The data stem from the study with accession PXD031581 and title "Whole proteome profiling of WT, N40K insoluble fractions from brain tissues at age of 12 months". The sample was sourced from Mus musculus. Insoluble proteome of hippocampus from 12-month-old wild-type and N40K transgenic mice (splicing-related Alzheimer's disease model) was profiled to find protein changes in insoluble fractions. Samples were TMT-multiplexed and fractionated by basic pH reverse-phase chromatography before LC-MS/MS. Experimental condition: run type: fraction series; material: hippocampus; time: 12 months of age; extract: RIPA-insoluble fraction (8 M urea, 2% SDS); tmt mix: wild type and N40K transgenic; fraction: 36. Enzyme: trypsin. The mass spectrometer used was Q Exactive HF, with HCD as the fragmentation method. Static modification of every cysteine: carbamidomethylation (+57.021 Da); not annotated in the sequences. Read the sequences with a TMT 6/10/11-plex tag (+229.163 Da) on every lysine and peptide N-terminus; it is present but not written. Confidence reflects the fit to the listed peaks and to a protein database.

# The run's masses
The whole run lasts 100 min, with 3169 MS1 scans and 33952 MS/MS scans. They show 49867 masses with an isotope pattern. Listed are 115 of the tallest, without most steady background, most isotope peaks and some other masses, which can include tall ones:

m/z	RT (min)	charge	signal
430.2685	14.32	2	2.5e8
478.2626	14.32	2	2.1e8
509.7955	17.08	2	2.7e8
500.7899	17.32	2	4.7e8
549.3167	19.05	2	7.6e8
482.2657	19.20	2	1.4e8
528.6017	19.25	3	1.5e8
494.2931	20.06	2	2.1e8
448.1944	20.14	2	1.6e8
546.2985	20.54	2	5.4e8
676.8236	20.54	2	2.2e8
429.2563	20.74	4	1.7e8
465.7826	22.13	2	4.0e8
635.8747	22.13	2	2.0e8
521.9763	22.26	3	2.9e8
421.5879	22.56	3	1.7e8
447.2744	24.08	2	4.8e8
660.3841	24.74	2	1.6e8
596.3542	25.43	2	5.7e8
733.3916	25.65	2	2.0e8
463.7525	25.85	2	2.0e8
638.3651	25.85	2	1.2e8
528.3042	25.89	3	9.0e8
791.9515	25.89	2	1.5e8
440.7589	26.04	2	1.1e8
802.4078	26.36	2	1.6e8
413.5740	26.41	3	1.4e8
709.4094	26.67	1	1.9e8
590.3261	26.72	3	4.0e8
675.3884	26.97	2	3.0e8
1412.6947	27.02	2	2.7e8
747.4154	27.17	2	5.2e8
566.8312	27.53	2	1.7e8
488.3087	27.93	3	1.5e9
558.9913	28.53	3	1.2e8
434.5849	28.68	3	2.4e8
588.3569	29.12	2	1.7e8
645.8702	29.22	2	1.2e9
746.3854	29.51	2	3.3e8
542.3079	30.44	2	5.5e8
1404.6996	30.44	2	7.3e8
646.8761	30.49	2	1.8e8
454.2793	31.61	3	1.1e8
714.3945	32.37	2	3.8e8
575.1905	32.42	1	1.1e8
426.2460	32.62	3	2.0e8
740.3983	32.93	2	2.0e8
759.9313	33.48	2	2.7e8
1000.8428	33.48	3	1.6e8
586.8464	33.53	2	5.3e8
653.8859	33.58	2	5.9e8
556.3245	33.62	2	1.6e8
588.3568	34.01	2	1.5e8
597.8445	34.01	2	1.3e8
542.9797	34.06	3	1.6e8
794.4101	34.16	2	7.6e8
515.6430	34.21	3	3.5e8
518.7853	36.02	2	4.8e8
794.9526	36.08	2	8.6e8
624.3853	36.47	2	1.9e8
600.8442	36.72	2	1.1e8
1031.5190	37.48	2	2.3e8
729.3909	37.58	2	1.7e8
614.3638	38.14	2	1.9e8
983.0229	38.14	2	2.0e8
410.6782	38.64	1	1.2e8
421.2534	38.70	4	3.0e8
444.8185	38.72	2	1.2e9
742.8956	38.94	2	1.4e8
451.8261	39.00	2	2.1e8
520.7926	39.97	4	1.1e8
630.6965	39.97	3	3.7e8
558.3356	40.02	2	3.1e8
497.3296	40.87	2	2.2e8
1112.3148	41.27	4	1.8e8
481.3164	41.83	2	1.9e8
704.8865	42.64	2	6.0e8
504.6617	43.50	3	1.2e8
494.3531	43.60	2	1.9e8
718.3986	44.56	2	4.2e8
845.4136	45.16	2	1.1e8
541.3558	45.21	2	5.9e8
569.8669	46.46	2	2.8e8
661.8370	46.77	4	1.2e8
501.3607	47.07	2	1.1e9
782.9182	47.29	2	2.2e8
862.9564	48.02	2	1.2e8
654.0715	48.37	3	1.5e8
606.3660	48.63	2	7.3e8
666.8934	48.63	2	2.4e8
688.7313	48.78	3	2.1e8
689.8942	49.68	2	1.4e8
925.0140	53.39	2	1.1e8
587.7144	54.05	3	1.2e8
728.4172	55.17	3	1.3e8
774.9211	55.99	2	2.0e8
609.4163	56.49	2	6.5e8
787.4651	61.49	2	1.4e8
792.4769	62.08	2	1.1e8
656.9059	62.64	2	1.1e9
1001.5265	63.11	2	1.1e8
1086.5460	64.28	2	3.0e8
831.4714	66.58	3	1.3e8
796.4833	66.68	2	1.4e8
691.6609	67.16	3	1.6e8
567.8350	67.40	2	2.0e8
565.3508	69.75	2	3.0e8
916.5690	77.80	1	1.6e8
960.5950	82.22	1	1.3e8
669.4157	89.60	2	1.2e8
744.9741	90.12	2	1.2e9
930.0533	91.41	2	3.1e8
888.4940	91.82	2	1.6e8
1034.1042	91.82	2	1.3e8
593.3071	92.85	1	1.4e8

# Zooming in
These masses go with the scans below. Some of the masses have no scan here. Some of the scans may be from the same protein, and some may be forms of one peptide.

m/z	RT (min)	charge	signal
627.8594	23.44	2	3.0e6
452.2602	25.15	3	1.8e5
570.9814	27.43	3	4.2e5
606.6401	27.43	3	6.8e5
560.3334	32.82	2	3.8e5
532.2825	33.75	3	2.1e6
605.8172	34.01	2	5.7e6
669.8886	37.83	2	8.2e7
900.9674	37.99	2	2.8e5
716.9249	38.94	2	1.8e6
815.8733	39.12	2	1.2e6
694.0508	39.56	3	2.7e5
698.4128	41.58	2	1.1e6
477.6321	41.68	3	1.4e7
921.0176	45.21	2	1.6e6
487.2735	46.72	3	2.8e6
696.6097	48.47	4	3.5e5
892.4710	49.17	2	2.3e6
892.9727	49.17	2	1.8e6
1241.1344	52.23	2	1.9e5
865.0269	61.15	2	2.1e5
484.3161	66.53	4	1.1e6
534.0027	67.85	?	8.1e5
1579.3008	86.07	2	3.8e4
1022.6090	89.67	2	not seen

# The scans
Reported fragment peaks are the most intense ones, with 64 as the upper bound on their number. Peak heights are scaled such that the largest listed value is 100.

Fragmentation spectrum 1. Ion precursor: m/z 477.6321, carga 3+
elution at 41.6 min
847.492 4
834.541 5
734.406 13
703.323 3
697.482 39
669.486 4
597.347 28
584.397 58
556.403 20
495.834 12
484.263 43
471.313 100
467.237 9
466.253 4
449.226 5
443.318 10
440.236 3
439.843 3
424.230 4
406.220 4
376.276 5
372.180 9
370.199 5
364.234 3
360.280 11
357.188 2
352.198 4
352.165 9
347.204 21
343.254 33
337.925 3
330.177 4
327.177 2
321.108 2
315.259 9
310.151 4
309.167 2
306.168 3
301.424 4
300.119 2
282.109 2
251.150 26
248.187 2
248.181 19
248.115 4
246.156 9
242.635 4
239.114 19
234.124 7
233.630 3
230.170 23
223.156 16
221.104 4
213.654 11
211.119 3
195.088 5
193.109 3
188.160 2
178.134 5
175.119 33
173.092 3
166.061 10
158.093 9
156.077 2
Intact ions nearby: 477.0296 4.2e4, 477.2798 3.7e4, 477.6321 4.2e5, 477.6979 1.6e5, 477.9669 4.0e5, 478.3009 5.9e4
Interpreted peaks: 158.093 -> y1-NH3, 173.092 -> internal TA, 175.119 -> y1, 211.119 -> internal HT-CO, 221.104 -> internal HT-H2O, 223.156 -> internal LH-CO, 230.170 -> whole tag, 233.630 -> y4-H2O++, 234.124 -> y4-NH3++, 239.114 -> internal HT, 242.635 -> y4++, 246.156 -> y2, 251.150 -> internal LH, 310.151 -> internal HTA, 315.259 -> a1, 330.177 -> y3-NH3, 343.254 -> b1, 347.204 -> y3, 352.198 -> internal IHT, 364.234 -> internal ILH, 443.318 -> a2, 466.253 -> y4-H2O, 467.237 -> y4-NH3, 471.313 -> b2, 484.263 -> y4, 556.403 -> a3, 584.397 -> b3, 597.347 -> y5, 669.486 -> a4, 697.482 -> b4, 734.406 -> y6, 834.541 -> b5, 847.492 -> y7
Possible identities: {"LQILHIHTAR": "99%"}
Source protein: Vesicle-fusing ATPase (Nsf, P46460)

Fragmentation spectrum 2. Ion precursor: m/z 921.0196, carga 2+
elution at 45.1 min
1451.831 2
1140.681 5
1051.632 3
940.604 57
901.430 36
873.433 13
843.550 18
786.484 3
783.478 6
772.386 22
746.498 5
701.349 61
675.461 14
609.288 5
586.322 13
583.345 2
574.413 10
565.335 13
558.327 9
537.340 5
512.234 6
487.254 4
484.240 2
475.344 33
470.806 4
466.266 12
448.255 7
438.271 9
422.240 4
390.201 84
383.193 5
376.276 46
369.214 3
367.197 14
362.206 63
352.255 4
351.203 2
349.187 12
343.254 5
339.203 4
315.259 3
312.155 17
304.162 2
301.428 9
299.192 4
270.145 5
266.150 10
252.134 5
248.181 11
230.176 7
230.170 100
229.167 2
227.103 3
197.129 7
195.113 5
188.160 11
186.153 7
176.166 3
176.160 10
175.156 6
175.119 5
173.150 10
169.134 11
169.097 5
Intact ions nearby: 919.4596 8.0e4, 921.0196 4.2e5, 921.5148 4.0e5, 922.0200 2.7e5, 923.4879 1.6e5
Interpreted peaks: 169.097 -> internal PA, 169.134 -> internal PV-CO, 195.113 -> internal PP, 197.129 -> internal PV, 227.103 -> internal EP, 230.170 -> whole tag, 252.134 -> internal PAT-H2O, 266.150 -> internal PPA, 270.145 -> internal PAT, 312.155 -> internal PVD, 362.206 -> a1, 367.197 -> internal PPAT, 369.214 -> internal PATV, 376.276 -> y1, 383.193 -> internal PVDA, 390.201 -> b1, 466.266 -> internal PPATV, 470.806 -> y7++, 475.344 -> y2, 487.254 -> b2, 512.234 -> internal PVDAE, 558.327 -> a3, 565.335 -> internal PPATVV, 574.413 -> y3, 586.322 -> b3, 609.288 -> internal PVDAEP, 675.461 -> y4, 701.349 -> b4, 746.498 -> y5, 772.386 -> b5, 843.550 -> y6, 873.433 -> a6, 901.430 -> b6, 940.604 -> y7, 1051.632 -> y8-H2O, 1140.681 -> y9, 1451.831 -> y12
Possible identities: {"CPVDAEPPATVVK": "99%"}
Source protein: Protein turtle homolog B (Igsf9b, E9PZ19)

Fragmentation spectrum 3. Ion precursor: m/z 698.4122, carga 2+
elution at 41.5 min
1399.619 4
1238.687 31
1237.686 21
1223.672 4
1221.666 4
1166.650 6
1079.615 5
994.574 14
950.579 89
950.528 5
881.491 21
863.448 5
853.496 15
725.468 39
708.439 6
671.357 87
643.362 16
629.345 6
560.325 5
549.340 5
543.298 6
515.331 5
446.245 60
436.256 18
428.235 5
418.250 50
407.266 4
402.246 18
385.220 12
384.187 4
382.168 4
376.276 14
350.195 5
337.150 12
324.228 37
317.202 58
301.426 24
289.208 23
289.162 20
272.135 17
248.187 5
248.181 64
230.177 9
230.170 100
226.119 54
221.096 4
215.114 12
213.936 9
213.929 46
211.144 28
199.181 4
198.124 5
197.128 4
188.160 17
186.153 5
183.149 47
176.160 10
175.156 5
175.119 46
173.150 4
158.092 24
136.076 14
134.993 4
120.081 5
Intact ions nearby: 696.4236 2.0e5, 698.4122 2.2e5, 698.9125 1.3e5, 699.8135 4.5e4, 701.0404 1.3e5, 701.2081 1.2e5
Interpreted peaks: 158.092 -> y1-NH3, 175.119 -> y1, 183.149 -> internal PI-CO, 198.124 -> internal PQ-CO, 211.144 -> internal PI, 215.114 -> y2-NH3, 226.119 -> internal PQ, 230.170 -> whole tag, 272.135 -> y3-NH3, 289.162 -> y3, 289.208 -> a1, 317.202 -> b1, 324.228 -> internal PII, 385.220 -> y4-NH3, 402.246 -> y4, 418.250 -> a2, 428.235 -> b2-H2O, 436.256 -> internal PQPI, 446.245 -> b2, 515.331 -> y5, 543.298 -> b3, 549.340 -> internal PQPII, 643.362 -> a4, 671.357 -> b4, 708.439 -> y7-NH3, 725.468 -> y7, 853.496 -> a6, 881.491 -> b6, 950.579 -> y9, 994.574 -> b7, 1079.615 -> y10
Possible identities: {"SEPQPIIIGGR": "99%"}
Source protein: Roundabout homolog 2 (Robo2, Q7TPD3)

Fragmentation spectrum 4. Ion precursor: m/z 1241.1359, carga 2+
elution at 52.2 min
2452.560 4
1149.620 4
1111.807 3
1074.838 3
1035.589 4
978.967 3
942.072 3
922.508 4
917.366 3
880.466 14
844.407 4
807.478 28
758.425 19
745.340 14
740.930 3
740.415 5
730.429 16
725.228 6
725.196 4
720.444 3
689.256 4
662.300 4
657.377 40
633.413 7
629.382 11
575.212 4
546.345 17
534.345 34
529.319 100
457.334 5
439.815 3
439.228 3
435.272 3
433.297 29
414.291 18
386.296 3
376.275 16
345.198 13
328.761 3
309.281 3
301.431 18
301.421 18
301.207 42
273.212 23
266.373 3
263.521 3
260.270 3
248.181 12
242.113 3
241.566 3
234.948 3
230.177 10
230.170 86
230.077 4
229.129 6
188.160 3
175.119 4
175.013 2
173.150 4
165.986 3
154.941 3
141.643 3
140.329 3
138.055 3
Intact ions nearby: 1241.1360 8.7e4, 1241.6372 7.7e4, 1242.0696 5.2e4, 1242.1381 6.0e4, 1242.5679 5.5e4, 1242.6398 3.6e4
Interpreted peaks: 230.077 -> internal DN, 230.170 -> whole tag, 242.113 -> internal PGS, 273.212 -> a1, 301.207 -> b1, 376.275 -> y1, 386.296 -> a2, 414.291 -> b2, 433.297 -> y2, 529.319 -> b3, 534.345 -> y3, 575.212 -> internal PGSSMD, 629.382 -> a4, 633.413 -> y4, 657.377 -> b4, 720.444 -> y5, 730.429 -> a5, 740.415 -> b5-H2O, 758.425 -> b5, 807.478 -> y6, 922.508 -> y7, 1035.589 -> y8
Possible identities: {"ALDQTPGSSMDNLDSSVTGK": "99%"}
Source protein: Roundabout homolog 2 (Robo2, Q7TPD3)

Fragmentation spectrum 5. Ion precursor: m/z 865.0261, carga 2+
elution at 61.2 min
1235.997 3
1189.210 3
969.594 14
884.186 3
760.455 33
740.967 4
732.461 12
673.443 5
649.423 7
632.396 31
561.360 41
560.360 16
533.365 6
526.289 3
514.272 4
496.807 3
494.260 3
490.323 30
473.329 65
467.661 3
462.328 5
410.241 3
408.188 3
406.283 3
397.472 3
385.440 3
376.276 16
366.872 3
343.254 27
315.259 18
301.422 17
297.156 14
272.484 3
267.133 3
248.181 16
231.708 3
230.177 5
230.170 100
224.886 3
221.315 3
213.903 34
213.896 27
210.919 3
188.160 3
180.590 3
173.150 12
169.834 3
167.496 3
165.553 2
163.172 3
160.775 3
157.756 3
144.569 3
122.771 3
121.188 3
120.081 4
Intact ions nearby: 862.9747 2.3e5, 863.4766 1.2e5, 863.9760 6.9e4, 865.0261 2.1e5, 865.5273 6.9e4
Interpreted peaks: 120.081 -> imm(F), 230.170 -> whole tag, 297.156 -> internal AQP, 315.259 -> a1, 343.254 -> b1, 376.276 -> y1, 410.241 -> internal PAQL, 462.328 -> a2, 473.329 -> y2, 490.323 -> b2, 533.365 -> a3, 560.360 -> y3, 561.360 -> b3, 632.396 -> b4, 673.443 -> y4, 732.461 -> a5, 760.455 -> b5, 969.594 -> y7
Possible identities: {"LFAAQPAQLSPK": "99%"}
Source protein: Pleckstrin homology domain-containing family H member 1 (Plekhh1, Q80TI1)

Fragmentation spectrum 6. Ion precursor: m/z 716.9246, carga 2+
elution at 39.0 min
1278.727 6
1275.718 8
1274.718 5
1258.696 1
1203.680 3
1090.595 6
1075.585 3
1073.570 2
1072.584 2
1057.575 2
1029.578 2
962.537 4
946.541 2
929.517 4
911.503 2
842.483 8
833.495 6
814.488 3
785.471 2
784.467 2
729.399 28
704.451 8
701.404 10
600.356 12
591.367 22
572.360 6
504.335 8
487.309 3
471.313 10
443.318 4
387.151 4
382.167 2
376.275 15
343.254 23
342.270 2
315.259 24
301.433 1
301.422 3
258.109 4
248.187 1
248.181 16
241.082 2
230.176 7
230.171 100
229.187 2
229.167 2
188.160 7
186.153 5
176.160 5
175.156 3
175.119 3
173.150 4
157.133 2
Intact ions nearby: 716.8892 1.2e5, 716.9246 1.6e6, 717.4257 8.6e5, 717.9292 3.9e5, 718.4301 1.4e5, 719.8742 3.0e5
Interpreted peaks: 230.171 -> whole tag, 258.109 -> internal QE, 315.259 -> a1, 343.254 -> b1, 376.275 -> y1, 387.151 -> internal QEE, 443.318 -> a2, 471.313 -> b2, 487.309 -> y2-NH3, 504.335 -> y2, 572.360 -> a3, 591.367 -> y3, 600.356 -> b3, 701.404 -> a4, 704.451 -> y4, 729.399 -> b4, 814.488 -> a5, 833.495 -> y5, 842.483 -> b5, 911.503 -> b6-H2O, 929.517 -> b6, 962.537 -> y6, 1029.578 -> a7, 1057.575 -> b7, 1072.584 -> y7-H2O, 1073.570 -> y7-NH3, 1090.595 -> y7
Possible identities: {"IQEEISQK": "99%"}
Source protein: Palmdelphin (Palmd, Q9JHU2)

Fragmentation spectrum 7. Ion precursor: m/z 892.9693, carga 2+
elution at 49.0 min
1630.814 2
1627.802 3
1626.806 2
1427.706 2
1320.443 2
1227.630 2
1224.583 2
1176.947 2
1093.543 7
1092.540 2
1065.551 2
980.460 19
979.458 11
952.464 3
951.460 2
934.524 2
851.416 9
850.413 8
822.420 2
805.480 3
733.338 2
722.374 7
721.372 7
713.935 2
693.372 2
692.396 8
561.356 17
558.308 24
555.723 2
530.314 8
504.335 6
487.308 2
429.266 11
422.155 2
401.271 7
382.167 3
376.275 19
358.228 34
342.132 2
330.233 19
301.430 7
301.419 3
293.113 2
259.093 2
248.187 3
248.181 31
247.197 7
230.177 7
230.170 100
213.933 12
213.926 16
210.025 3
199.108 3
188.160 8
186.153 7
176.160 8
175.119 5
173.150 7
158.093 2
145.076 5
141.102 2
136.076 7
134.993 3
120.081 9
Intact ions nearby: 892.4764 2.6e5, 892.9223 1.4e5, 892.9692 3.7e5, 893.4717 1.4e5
Interpreted peaks: 136.076 -> imm(Y), 230.170 -> whole tag, 330.233 -> a1, 358.228 -> b1, 376.275 -> y1, 401.271 -> a2, 422.155 -> internal EYE, 429.266 -> b2, 487.308 -> y2-NH3, 504.335 -> y2, 530.314 -> a3, 558.308 -> b3, 561.356 -> y3, 692.396 -> y4, 693.372 -> a4, 721.372 -> b4, 722.374 -> b4 M+1, 805.480 -> y5, 822.420 -> a5, 850.413 -> b5, 851.416 -> b5 M+1, 934.524 -> y6, 951.460 -> a6, 952.464 -> a6 M+1, 979.458 -> b6, 980.460 -> b6 M+1, 1092.540 -> b7, 1093.543 -> b7 M+1
Possible identities: {"QAEYEELMGQK via the M+1 peak": "99%"}
Source protein: GRIP1-associated protein 1 (Gripap1, Q8VD04)

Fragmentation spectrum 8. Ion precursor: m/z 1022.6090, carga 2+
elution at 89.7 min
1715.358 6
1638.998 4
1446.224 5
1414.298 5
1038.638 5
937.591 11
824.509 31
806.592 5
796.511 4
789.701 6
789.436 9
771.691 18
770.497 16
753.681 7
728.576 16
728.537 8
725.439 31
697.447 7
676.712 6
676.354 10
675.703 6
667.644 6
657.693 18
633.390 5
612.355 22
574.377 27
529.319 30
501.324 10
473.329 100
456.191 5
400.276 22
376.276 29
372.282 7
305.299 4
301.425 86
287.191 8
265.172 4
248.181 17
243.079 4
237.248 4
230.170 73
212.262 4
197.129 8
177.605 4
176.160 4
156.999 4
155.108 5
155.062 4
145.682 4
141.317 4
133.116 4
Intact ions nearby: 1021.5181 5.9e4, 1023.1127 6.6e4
Interpreted peaks: 230.170 -> whole tag, 287.191 -> b1, 372.282 -> a2, 376.276 -> y1, 400.276 -> b2, 473.329 -> y2, 501.324 -> a3, 529.319 -> b3, 574.377 -> y3, 612.355 -> b4-CH4SO, 676.354 -> b4, 725.439 -> b5-CH4SO, 770.497 -> y5, 789.436 -> b5, 824.509 -> b6-CH4SO, 937.591 -> b7-CH4SO, 1038.638 -> b8-CH4SO
Possible identities: {"GLEM(+15.99)LVLTATPVTPK": "99%"}
Source protein: F-box only protein 41 (Fbxo41, Q6NS60)

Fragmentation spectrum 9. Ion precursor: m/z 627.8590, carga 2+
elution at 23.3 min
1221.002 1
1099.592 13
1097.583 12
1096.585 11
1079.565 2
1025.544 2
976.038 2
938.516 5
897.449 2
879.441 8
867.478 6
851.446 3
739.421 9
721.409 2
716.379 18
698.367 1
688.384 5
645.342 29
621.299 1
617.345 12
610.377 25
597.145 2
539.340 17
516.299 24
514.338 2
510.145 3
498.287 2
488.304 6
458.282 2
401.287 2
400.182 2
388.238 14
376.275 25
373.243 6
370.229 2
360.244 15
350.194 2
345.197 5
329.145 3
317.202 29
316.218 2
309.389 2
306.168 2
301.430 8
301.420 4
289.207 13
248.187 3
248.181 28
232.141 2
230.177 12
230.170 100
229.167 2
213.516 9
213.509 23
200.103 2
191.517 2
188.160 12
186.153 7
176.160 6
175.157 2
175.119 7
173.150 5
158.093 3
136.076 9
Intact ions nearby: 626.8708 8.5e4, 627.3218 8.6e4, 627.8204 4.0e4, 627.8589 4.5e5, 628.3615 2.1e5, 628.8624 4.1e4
Interpreted peaks: 136.076 -> imm(Y), 200.103 -> internal AQ, 230.170 -> whole tag, 289.207 -> a1, 317.202 -> b1, 329.145 -> internal AQE, 360.244 -> a2, 370.229 -> b2-H2O, 376.275 -> y1, 388.238 -> b2, 400.182 -> internal AQEA, 488.304 -> a3, 498.287 -> b3-H2O, 516.299 -> b3, 539.340 -> y2, 610.377 -> y3, 617.345 -> a4, 645.342 -> b4, 688.384 -> a5, 698.367 -> b5-H2O, 716.379 -> b5, 721.409 -> y4-H2O, 739.421 -> y4, 851.446 -> a6, 867.478 -> y5, 879.441 -> b6, 938.516 -> y6
Possible identities: {"SAQEAYK": "99%"}
Source protein: ATP-dependent RNA helicase DDX18 (Ddx18, Q8K363)

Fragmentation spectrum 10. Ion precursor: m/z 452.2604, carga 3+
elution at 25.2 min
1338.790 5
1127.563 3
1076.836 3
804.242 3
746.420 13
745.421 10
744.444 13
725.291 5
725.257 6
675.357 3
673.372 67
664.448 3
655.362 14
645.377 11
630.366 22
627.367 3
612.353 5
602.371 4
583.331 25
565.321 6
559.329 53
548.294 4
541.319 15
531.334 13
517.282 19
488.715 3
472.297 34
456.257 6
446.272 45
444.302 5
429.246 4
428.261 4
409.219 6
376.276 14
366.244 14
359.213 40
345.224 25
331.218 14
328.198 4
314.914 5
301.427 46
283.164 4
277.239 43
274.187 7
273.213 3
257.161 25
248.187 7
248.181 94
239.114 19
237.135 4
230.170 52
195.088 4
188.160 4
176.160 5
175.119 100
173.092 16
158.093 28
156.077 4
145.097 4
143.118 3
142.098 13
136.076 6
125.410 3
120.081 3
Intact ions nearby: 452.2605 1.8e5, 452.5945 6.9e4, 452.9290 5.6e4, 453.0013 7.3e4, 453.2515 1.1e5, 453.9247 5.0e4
Interpreted peaks: 145.097 -> internal TA-CO, 158.093 -> y1-NH3, 173.092 -> internal TA, 175.119 -> y1, 230.170 -> whole tag, 237.135 -> internal VH, 239.114 -> internal HT, 257.161 -> y2-NH3, 274.187 -> y2, 283.164 -> y5-H2O++, 328.198 -> y3-NH3, 331.218 -> a1, 345.224 -> y3, 359.213 -> b1, 409.219 -> internal VHTA, 428.261 -> y4-H2O, 429.246 -> y4-NH3, 444.302 -> a2, 446.272 -> y4, 472.297 -> b2, 531.334 -> a3, 541.319 -> b3-H2O, 559.329 -> b3, 565.321 -> y5-H2O, 583.331 -> y5, 645.377 -> a4, 655.362 -> b4-H2O, 673.372 -> b4
Possible identities: {"ELSNVHTAVR": "99%"}
Source protein: Vezatin (Vezt, Q3ZK22)

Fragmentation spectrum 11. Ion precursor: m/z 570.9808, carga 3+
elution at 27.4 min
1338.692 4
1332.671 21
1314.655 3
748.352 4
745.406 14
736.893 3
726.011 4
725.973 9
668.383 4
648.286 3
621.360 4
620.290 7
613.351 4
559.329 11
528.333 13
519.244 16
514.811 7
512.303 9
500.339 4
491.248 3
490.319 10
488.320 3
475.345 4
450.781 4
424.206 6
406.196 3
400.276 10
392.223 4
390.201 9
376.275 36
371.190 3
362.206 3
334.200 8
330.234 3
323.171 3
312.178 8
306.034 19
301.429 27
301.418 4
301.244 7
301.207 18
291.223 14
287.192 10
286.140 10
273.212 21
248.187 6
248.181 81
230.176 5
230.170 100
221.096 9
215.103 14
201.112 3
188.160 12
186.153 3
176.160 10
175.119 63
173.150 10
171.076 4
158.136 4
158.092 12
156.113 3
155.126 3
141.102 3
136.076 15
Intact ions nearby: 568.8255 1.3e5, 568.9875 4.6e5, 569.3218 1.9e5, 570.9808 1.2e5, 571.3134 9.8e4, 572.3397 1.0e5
Interpreted peaks: 158.092 -> y1-NH3, 175.119 -> y1, 230.170 -> whole tag, 362.206 -> a1, 390.201 -> b1, 488.320 -> y4, 491.248 -> a2, 519.244 -> b2, 620.290 -> a3, 648.286 -> b3
Possible identities: {"CEEM(+15.99)KATVIR": "98%"}
Source protein: Keratin, type II cuticular Hb5 (Krt85, Q9Z2T6) (or a close relative), a common contaminant

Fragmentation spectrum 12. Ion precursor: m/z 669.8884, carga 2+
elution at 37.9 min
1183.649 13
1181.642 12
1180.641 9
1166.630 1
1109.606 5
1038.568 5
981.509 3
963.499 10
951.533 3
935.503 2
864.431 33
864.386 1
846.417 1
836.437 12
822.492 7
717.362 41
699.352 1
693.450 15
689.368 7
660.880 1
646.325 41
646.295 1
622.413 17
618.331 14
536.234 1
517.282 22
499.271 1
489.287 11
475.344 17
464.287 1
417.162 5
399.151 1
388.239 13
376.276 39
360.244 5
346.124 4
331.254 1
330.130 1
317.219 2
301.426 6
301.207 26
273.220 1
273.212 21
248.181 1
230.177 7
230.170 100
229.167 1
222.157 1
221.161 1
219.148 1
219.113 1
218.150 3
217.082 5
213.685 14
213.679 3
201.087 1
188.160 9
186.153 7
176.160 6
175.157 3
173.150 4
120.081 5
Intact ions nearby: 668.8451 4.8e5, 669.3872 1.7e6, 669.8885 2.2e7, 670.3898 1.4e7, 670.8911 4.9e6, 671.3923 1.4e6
Interpreted peaks: 120.081 -> imm(F), 201.087 -> internal EA, 217.082 -> internal SE, 219.113 -> internal AF, 230.170 -> whole tag, 273.212 -> a1, 301.207 -> b1, 330.130 -> internal EEA, 346.124 -> internal SEE, 360.244 -> a2, 376.276 -> y1, 388.239 -> b2, 417.162 -> internal SEEA, 475.344 -> y2, 489.287 -> a3, 499.271 -> b3-H2O, 517.282 -> b3, 618.331 -> a4, 622.413 -> y3, 646.325 -> b4, 660.880 -> precursor-H2O++, 689.368 -> a5, 693.450 -> y4, 699.352 -> b5-H2O, 717.362 -> b5, 822.492 -> y5, 836.437 -> a6, 846.417 -> b6-H2O, 864.431 -> b6, 935.503 -> a7, 951.533 -> y6, 963.499 -> b7, 1038.568 -> y7
Possible identities: {"ASEEAFVK": "99%"}
Source protein: Clathrin light chain B (Cltb, Q6IRU5)

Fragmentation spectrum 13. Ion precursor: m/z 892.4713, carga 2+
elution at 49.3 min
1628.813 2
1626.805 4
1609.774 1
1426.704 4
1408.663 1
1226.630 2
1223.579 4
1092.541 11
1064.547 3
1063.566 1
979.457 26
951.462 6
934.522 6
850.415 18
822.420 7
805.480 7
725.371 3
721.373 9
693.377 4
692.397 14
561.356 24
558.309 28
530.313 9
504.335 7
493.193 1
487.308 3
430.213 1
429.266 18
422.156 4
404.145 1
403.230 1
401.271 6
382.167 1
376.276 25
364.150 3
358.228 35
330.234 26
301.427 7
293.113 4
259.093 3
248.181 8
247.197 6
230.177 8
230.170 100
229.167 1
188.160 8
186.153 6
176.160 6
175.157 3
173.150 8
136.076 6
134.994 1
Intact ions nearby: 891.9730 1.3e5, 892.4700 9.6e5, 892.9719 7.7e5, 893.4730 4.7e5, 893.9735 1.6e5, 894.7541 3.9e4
Interpreted peaks: 136.076 -> imm(Y), 230.170 -> whole tag, 259.093 -> internal EE, 293.113 -> internal EY, 330.234 -> a1, 358.228 -> b1, 364.150 -> internal AEY, 376.276 -> y1, 401.271 -> a2, 404.145 -> internal EYE-H2O, 422.156 -> internal EYE, 429.266 -> b2, 430.213 -> internal LMGQ, 487.308 -> y2-NH3, 493.193 -> internal AEYE, 504.335 -> y2, 530.313 -> a3, 558.309 -> b3, 561.356 -> y3, 692.397 -> y4, 693.377 -> a4, 721.373 -> b4, 805.480 -> y5, 822.420 -> a5, 850.415 -> b5, 934.522 -> y6, 951.462 -> a6, 979.457 -> b6, 1063.566 -> y7, 1064.547 -> a7, 1092.541 -> b7, 1223.579 -> b8, 1226.630 -> y8, 1408.663 -> b10, 1426.704 -> y10
Possible identities: {"QAEYEELMGQK": "99%"}
Source protein: GRIP1-associated protein 1 (Gripap1, Q8VD04)

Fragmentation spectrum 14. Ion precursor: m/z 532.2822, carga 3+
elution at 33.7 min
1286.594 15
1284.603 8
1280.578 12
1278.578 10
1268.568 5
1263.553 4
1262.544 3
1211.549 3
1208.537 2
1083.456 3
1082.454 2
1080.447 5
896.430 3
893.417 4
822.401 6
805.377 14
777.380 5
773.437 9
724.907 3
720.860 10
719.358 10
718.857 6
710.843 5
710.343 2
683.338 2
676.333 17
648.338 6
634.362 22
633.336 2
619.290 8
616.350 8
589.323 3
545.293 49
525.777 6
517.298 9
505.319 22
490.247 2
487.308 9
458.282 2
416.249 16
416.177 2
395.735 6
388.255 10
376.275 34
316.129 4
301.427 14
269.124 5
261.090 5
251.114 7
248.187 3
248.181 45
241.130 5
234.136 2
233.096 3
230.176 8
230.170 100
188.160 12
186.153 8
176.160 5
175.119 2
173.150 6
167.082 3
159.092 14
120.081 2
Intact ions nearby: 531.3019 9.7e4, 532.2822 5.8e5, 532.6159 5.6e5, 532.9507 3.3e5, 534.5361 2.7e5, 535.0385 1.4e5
Interpreted peaks: 159.092 -> imm(W), 230.170 -> whole tag, 376.275 -> y1, 388.255 -> a1, 395.735 -> y4++, 416.249 -> b1, 487.308 -> y2-H2O, 505.319 -> y2, 517.298 -> a2, 525.777 -> y6++, 545.293 -> b2, 616.350 -> y3-H2O, 634.362 -> y3, 648.338 -> a3, 676.333 -> b3, 773.437 -> y4-NH3, 777.380 -> a4, 805.377 -> b4
Possible identities: {"WEMEREEK": "99%"}
Source protein: GRIP1-associated protein 1 (Gripap1, Q8VD04)

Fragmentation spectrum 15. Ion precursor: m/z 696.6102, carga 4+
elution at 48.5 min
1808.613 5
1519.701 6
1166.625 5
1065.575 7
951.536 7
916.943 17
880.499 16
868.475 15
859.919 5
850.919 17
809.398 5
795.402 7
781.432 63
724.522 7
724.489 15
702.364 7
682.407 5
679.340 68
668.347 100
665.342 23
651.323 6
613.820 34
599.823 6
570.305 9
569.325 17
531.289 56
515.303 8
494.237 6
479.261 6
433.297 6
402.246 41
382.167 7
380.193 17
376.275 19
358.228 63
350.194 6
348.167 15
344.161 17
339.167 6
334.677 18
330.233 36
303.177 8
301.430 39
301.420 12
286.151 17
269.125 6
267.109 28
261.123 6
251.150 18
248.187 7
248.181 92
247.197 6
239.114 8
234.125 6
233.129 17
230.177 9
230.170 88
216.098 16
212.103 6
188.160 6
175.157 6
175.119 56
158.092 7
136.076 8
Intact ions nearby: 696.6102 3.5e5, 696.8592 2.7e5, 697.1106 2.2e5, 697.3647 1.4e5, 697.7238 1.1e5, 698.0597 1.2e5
Interpreted peaks: 136.076 -> imm(Y), 158.092 -> y1-NH3, 175.119 -> y1, 212.103 -> internal PN, 216.098 -> internal TN, 230.170 -> whole tag, 233.129 -> internal PY-CO, 239.114 -> internal HE-CO, 251.150 -> internal IH, 261.123 -> internal PY, 267.109 -> internal HE, 286.151 -> y2-NH3, 303.177 -> y2, 330.233 -> a1, 334.677 -> y5++, 358.228 -> b1, 380.193 -> internal IHE, 402.246 -> y3, 479.261 -> internal VIHE, 494.237 -> internal HEVQ, 531.289 -> y4, 569.325 -> b3, 570.305 -> b8++, 613.820 -> b9++, 651.323 -> y5-NH3, 668.347 -> y5, 679.340 -> b10++, 682.407 -> b4, 781.432 -> y6, 809.398 -> b12++, 850.919 -> b13-H2O++, 859.919 -> b13++, 868.475 -> b6, 880.499 -> y7, 916.943 -> b14++, 951.536 -> y8, 1065.575 -> y9, 1166.625 -> y10
Possible identities: {"QPNLADRDSMPYTNAVIHEVQR": "99%"}
Source protein: unspecific monooxygenase (Cyp2j9, Q9CRQ9)

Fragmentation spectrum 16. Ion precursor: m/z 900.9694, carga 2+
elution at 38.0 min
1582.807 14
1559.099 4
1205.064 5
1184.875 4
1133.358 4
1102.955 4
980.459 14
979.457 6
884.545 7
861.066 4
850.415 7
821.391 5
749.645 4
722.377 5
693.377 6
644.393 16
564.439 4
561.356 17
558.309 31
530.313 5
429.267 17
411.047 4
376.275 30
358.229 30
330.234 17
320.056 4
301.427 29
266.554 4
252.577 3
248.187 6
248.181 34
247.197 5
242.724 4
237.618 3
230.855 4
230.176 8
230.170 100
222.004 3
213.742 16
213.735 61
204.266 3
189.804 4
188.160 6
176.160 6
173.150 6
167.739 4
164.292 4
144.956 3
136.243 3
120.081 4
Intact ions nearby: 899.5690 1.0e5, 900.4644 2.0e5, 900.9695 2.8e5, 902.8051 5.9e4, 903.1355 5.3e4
Interpreted peaks: 230.170 -> whole tag, 330.234 -> a1, 358.229 -> b1, 376.275 -> y1, 429.267 -> b2, 530.313 -> a3, 558.309 -> b3, 561.356 -> y3, 644.393 -> y4-CH4SO, 850.415 -> b5, 979.457 -> b6, 980.459 -> b6 M+1
Possible identities: {"QAEYEELM(+15.99)GQK via the M+1 peak": "99%"}
Source protein: GRIP1-associated protein 1 (Gripap1, Q8VD04)

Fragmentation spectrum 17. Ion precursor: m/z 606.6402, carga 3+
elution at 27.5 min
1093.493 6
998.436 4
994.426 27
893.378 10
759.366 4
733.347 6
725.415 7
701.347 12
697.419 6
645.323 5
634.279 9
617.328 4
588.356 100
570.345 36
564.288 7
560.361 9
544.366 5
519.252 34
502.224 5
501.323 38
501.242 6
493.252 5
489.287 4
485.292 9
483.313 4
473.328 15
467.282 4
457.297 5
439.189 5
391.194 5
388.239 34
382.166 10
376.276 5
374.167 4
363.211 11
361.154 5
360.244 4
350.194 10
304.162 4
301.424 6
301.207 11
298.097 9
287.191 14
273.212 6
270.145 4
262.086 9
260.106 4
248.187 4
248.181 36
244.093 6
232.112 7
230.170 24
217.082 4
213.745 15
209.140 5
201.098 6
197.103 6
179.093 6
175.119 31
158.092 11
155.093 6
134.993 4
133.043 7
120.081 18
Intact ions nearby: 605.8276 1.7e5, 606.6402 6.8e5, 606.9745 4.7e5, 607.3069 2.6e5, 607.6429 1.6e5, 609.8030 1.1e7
Interpreted peaks: 133.043 -> imm(C(cam)), 158.092 -> y1-NH3, 175.119 -> y1, 217.082 -> internal SE, 230.170 -> whole tag, 232.112 -> internal CV-CO, 244.093 -> internal DQ, 260.106 -> internal CV, 262.086 -> internal TC, 273.212 -> a1, 301.207 -> b1, 304.162 -> y2, 360.244 -> a2, 361.154 -> internal VTC, 363.211 -> b5++, 374.167 -> y3-NH3, 388.239 -> b2, 391.194 -> y3, 473.328 -> a3, 483.313 -> b3-H2O, 501.242 -> y4-H2O, 501.323 -> b3, 502.224 -> y4-NH3, 519.252 -> y4, 560.361 -> a4, 570.345 -> b4-H2O, 588.356 -> b4, 634.279 -> y5, 697.419 -> a5, 725.415 -> b5, 733.347 -> y6, 893.378 -> y7, 994.426 -> y8, 1093.493 -> y9
Possible identities: {"ASISHVTCVDQSER": "99%"}
Source protein: Phospholipid transfer protein C2CD2L (C2cd2l, Q80X80)

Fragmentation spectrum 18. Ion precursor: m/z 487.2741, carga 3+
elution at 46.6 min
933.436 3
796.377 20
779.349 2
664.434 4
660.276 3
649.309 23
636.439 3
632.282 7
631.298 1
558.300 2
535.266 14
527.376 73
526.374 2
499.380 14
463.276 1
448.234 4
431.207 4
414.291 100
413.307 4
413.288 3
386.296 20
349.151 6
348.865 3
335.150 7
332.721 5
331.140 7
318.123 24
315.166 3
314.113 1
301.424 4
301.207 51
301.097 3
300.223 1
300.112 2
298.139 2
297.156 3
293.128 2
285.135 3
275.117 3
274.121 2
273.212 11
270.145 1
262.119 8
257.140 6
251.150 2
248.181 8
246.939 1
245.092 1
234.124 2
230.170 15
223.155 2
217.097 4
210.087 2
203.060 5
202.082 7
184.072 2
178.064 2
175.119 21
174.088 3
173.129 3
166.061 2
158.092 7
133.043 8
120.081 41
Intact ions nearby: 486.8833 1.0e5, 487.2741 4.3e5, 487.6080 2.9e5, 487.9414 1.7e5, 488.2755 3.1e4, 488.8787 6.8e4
Interpreted peaks: 120.081 -> imm(F), 133.043 -> imm(C(cam)), 158.092 -> y1-NH3, 174.088 -> internal NS-CO, 175.119 -> y1, 184.072 -> internal NS-H2O, 202.082 -> internal NS, 223.155 -> internal LH-CO, 230.170 -> whole tag, 234.124 -> internal FN-CO, 251.150 -> internal LH, 257.140 -> internal HF-CO, 262.119 -> internal FN, 273.212 -> a1, 274.121 -> internal IC, 285.135 -> internal HF, 297.156 -> internal NSI-H2O, 301.207 -> b1, 315.166 -> internal NSI, 318.123 -> y2-NH3, 331.140 -> internal FNS-H2O, 332.721 -> b4++, 335.150 -> y2, 349.151 -> internal FNS, 386.296 -> a2, 414.291 -> b2, 431.207 -> y3-NH3, 448.234 -> y3, 463.276 -> b6++, 499.380 -> a3, 527.376 -> b3, 535.266 -> y4, 631.298 -> y5-H2O, 632.282 -> y5-NH3, 636.439 -> a4, 649.309 -> y5, 664.434 -> b4, 779.349 -> y6-NH3, 796.377 -> y6, 933.436 -> y7
Possible identities: {"ALLHFNSICR": "99%"}
Source protein: F-box only protein 41 (Fbxo41, Q6NS60)

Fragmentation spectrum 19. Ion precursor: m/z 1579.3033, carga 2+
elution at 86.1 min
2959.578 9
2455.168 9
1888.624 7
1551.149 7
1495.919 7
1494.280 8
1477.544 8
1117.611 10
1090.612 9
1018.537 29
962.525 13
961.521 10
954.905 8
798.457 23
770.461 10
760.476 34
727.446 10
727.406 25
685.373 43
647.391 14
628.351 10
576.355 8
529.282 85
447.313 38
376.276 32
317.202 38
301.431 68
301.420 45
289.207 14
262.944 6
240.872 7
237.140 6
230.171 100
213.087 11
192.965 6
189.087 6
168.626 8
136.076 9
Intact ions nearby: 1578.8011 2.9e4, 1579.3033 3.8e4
Interpreted peaks: 136.076 -> imm(Y), 213.087 -> internal PD, 230.171 -> whole tag, 289.207 -> a1, 317.202 -> b1, 376.276 -> y1, 447.313 -> y2, 529.282 -> b3, 576.355 -> y3, 628.351 -> b4, 647.391 -> y4, 685.373 -> b5, 760.476 -> y5, 770.461 -> a6, 798.457 -> b6, 961.521 -> b7, 962.525 -> b7 M+1, 1018.537 -> b8, 1117.611 -> b9
Possible identities: {"SPDVGLYGVIPECGETYQSDLAEAK via the M+1 peak": "99%"}
Source protein: Ras GTPase-activating-like protein IQGAP1 (Iqgap1, Q9JKF1)

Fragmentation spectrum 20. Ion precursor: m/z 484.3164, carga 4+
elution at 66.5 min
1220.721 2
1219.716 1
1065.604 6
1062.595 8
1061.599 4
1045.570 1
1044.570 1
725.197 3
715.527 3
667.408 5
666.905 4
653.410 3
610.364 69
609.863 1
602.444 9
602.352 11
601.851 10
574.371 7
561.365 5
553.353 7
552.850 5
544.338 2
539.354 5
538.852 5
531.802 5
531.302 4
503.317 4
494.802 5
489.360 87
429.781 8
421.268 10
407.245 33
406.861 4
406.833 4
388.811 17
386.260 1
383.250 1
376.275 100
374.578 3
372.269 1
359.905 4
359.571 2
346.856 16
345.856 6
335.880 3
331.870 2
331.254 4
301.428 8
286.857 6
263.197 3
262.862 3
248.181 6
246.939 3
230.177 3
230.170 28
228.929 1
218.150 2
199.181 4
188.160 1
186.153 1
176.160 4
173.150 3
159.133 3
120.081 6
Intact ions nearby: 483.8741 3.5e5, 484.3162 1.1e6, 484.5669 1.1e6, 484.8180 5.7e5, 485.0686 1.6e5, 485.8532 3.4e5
Interpreted peaks: 120.081 -> imm(F), 230.170 -> whole tag, 286.857 -> b3+++, 335.880 -> b4+++, 372.269 -> b2++, 376.275 -> y1, 407.245 -> b6+++, 421.268 -> b3-NH3++, 429.781 -> b3++, 489.360 -> y2, 494.802 -> b4-NH3++, 503.317 -> b4++, 538.852 -> y7++, 539.354 -> y7++ M+1, 544.338 -> b5-NH3++, 552.850 -> b5++, 601.851 -> b6-NH3++, 602.352 -> b6-NH3++ M+1, 602.444 -> y3, 610.364 -> b6++, 666.905 -> b7++, 667.408 -> b7++ M+1, 715.527 -> y4, 1219.716 -> b6, 1220.721 -> b6 M+1
Possible identities: {"KRDFVDLIIK": "99%"}
Source protein: Serine/threonine-protein phosphatase 6 regulatory subunit 3 (Ppp6r3, Q922D4)

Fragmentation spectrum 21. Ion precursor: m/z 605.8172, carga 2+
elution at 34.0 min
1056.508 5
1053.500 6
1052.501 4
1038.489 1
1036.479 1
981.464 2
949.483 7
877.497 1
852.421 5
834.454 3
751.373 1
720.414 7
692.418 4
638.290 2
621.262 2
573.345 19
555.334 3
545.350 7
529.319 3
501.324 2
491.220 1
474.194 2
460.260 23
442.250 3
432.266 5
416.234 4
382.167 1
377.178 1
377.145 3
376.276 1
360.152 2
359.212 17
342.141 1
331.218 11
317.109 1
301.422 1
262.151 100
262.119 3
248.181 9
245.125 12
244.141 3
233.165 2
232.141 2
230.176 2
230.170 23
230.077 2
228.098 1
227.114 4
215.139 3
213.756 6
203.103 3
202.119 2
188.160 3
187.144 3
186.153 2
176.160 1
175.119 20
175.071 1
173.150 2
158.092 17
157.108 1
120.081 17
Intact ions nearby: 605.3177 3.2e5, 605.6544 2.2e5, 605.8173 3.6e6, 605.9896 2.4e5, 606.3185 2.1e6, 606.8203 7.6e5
Interpreted peaks: 120.081 -> imm(F), 157.108 -> y1-H2O, 158.092 -> y1-NH3, 175.119 -> y1, 187.144 -> internal TL-CO, 215.139 -> internal TL, 230.077 -> internal ND, 230.170 -> whole tag, 244.141 -> y2-H2O, 245.125 -> y2-NH3, 262.119 -> internal FN, 262.151 -> y2, 317.109 -> internal NDS, 331.218 -> a1, 359.212 -> b1, 360.152 -> y3-NH3, 377.145 -> internal FND, 377.178 -> y3, 432.266 -> a2, 442.250 -> b2-H2O, 460.260 -> b2, 474.194 -> y4-NH3, 491.220 -> y4, 545.350 -> a3, 555.334 -> b3-H2O, 573.345 -> b3, 621.262 -> y5-NH3, 638.290 -> y5, 692.418 -> a4, 720.414 -> b4, 751.373 -> y6, 834.454 -> b5, 852.421 -> y7, 949.483 -> b6
Possible identities: {"ETLFNDSR": "99%"}
Source protein: GRIP1-associated protein 1 (Gripap1, Q8VD04)

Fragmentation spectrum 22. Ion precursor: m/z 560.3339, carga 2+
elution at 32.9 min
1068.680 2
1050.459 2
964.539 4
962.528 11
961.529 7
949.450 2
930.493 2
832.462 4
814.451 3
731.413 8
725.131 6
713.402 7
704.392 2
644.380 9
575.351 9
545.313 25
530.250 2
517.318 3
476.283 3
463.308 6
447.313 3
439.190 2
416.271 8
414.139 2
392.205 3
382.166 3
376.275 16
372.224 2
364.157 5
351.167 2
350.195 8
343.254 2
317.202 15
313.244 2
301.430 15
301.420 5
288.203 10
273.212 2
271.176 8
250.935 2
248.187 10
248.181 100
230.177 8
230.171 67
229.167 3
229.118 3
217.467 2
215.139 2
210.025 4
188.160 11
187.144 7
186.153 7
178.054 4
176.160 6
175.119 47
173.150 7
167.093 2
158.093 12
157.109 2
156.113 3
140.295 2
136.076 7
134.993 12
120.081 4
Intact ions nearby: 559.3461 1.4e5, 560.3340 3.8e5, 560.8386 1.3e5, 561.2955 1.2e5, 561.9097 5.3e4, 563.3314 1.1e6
Interpreted peaks: 157.109 -> y1-H2O, 158.093 -> y1-NH3, 175.119 -> y1, 230.171 -> whole tag, 271.176 -> y2-NH3, 288.203 -> y2, 317.202 -> b1, 372.224 -> y3-NH3, 416.271 -> b2, 476.283 -> y4, 517.318 -> a3, 545.313 -> b3, 575.351 -> y5, 644.380 -> b4, 704.392 -> y6, 713.402 -> b5-H2O, 731.413 -> b5, 814.451 -> b6-H2O, 832.462 -> b6
Possible identities: {"SVQ(+0.98)VSTLR": "99%"}
Source protein: Actin-related protein 2/3 complex subunit 1A (Arpc1a, Q9R0Q6)

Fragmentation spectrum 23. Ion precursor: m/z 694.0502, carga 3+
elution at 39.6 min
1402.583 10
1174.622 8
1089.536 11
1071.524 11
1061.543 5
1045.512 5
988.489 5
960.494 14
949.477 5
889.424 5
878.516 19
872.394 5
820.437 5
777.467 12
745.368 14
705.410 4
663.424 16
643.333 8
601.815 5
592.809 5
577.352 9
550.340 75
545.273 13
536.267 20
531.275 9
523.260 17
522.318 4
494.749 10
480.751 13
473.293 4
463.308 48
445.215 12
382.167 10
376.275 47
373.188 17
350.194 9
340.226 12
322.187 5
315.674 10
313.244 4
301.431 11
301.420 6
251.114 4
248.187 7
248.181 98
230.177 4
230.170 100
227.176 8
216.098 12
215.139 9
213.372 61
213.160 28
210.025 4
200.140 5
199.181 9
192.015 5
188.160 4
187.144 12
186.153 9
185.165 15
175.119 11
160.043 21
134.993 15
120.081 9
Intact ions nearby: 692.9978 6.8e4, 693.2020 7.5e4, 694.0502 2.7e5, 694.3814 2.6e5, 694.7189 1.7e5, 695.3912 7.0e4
Interpreted peaks: 230.170 -> whole tag, 315.674 -> b3++, 373.188 -> b4++, 376.275 -> y1, 445.215 -> b6++, 463.308 -> y2, 494.749 -> b7++, 536.267 -> b8-H2O++, 545.273 -> b8++, 550.340 -> y3, 592.809 -> b9-H2O++, 601.815 -> b9++, 643.333 -> b10-H2O++, 663.424 -> y4, 745.368 -> b4, 777.467 -> y5, 872.394 -> b6-NH3, 878.516 -> y6, 889.424 -> b6, 960.494 -> a7, 988.489 -> b7, 1061.543 -> a8, 1071.524 -> b8-H2O, 1089.536 -> b8
Possible identities: {"ERDDGSVTITNLSSK": "99%"}
Source protein: Kelch repeat and BTB domain-containing protein 3 (Kbtbd3, Q8BHI4)

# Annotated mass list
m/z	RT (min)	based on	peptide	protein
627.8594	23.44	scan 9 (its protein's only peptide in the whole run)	SAQEAYK	Ddx18 (rests on one peptide)
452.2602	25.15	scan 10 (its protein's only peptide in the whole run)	ELSNVHTAVR	Vezt (rests on one peptide)
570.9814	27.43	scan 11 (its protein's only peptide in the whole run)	CEEM(+15.99)KATVIR	Krt85 (or a close relative), a contaminant (rests on one peptide)
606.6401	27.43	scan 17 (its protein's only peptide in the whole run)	ASISHVTCVDQSER	C2cd2l (rests on one peptide)
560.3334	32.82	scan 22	SVQ(+0.98)VSTLR	Arpc1a
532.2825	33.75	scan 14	WEMEREEK	Gripap1
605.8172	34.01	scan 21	ETLFNDSR	Gripap1
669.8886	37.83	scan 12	ASEEAFVK	Cltb
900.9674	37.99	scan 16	QAEYEELM(+15.99)GQK via the M+1 peak	Gripap1
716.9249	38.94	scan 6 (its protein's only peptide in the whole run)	IQEEISQK	Palmd (rests on one peptide)
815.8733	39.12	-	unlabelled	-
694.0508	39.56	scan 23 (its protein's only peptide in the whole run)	ERDDGSVTITNLSSK	Kbtbd3 (rests on one peptide)
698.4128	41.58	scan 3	SEPQPIIIGGR	Robo2
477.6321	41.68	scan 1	LQILHIHTAR	Nsf
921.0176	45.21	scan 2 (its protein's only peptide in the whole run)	CPVDAEPPATVVK	Igsf9b (rests on one peptide)
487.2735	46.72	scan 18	ALLHFNSICR	Fbxo41
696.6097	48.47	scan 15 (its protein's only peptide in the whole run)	QPNLADRDSMPYTNAVIHEVQR	Cyp2j9 (rests on one peptide)
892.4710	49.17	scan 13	QAEYEELMGQK	Gripap1
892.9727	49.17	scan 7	QAEYEELMGQK via the M+1 peak	Gripap1
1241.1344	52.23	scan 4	ALDQTPGSSMDNLDSSVTGK	Robo2
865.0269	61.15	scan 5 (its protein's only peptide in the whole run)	LFAAQPAQLSPK	Plekhh1 (rests on one peptide)
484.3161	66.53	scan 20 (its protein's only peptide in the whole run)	KRDFVDLIIK	Ppp6r3 (rests on one peptide)
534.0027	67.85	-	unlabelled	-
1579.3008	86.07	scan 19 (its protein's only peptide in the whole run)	SPDVGLYGVIPECGETYQSDLAEAK via the M+1 peak	Iqgap1 (rests on one peptide)
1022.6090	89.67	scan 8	GLEM(+15.99)LVLTATPVTPK	Fbxo41

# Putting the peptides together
- Scans 3 and 4: 2 peptides of Roundabout homolog 2 (Robo2, Q7TPD3). These scans cover residues 830-840 and 1239-1258 of its 1470 residues.
- Scans 7, 13, 14, 16 and 21: 3 peptides of GRIP1-associated protein 1 (Gripap1, Q8VD04). These scans cover residues 192-199, 246-253 and 339-349 of its 806 residues.
- Scans 8 and 18: 2 peptides of F-box only protein 41 (Fbxo41, Q6NS60). These scans cover residues 794-818 of its 873 residues.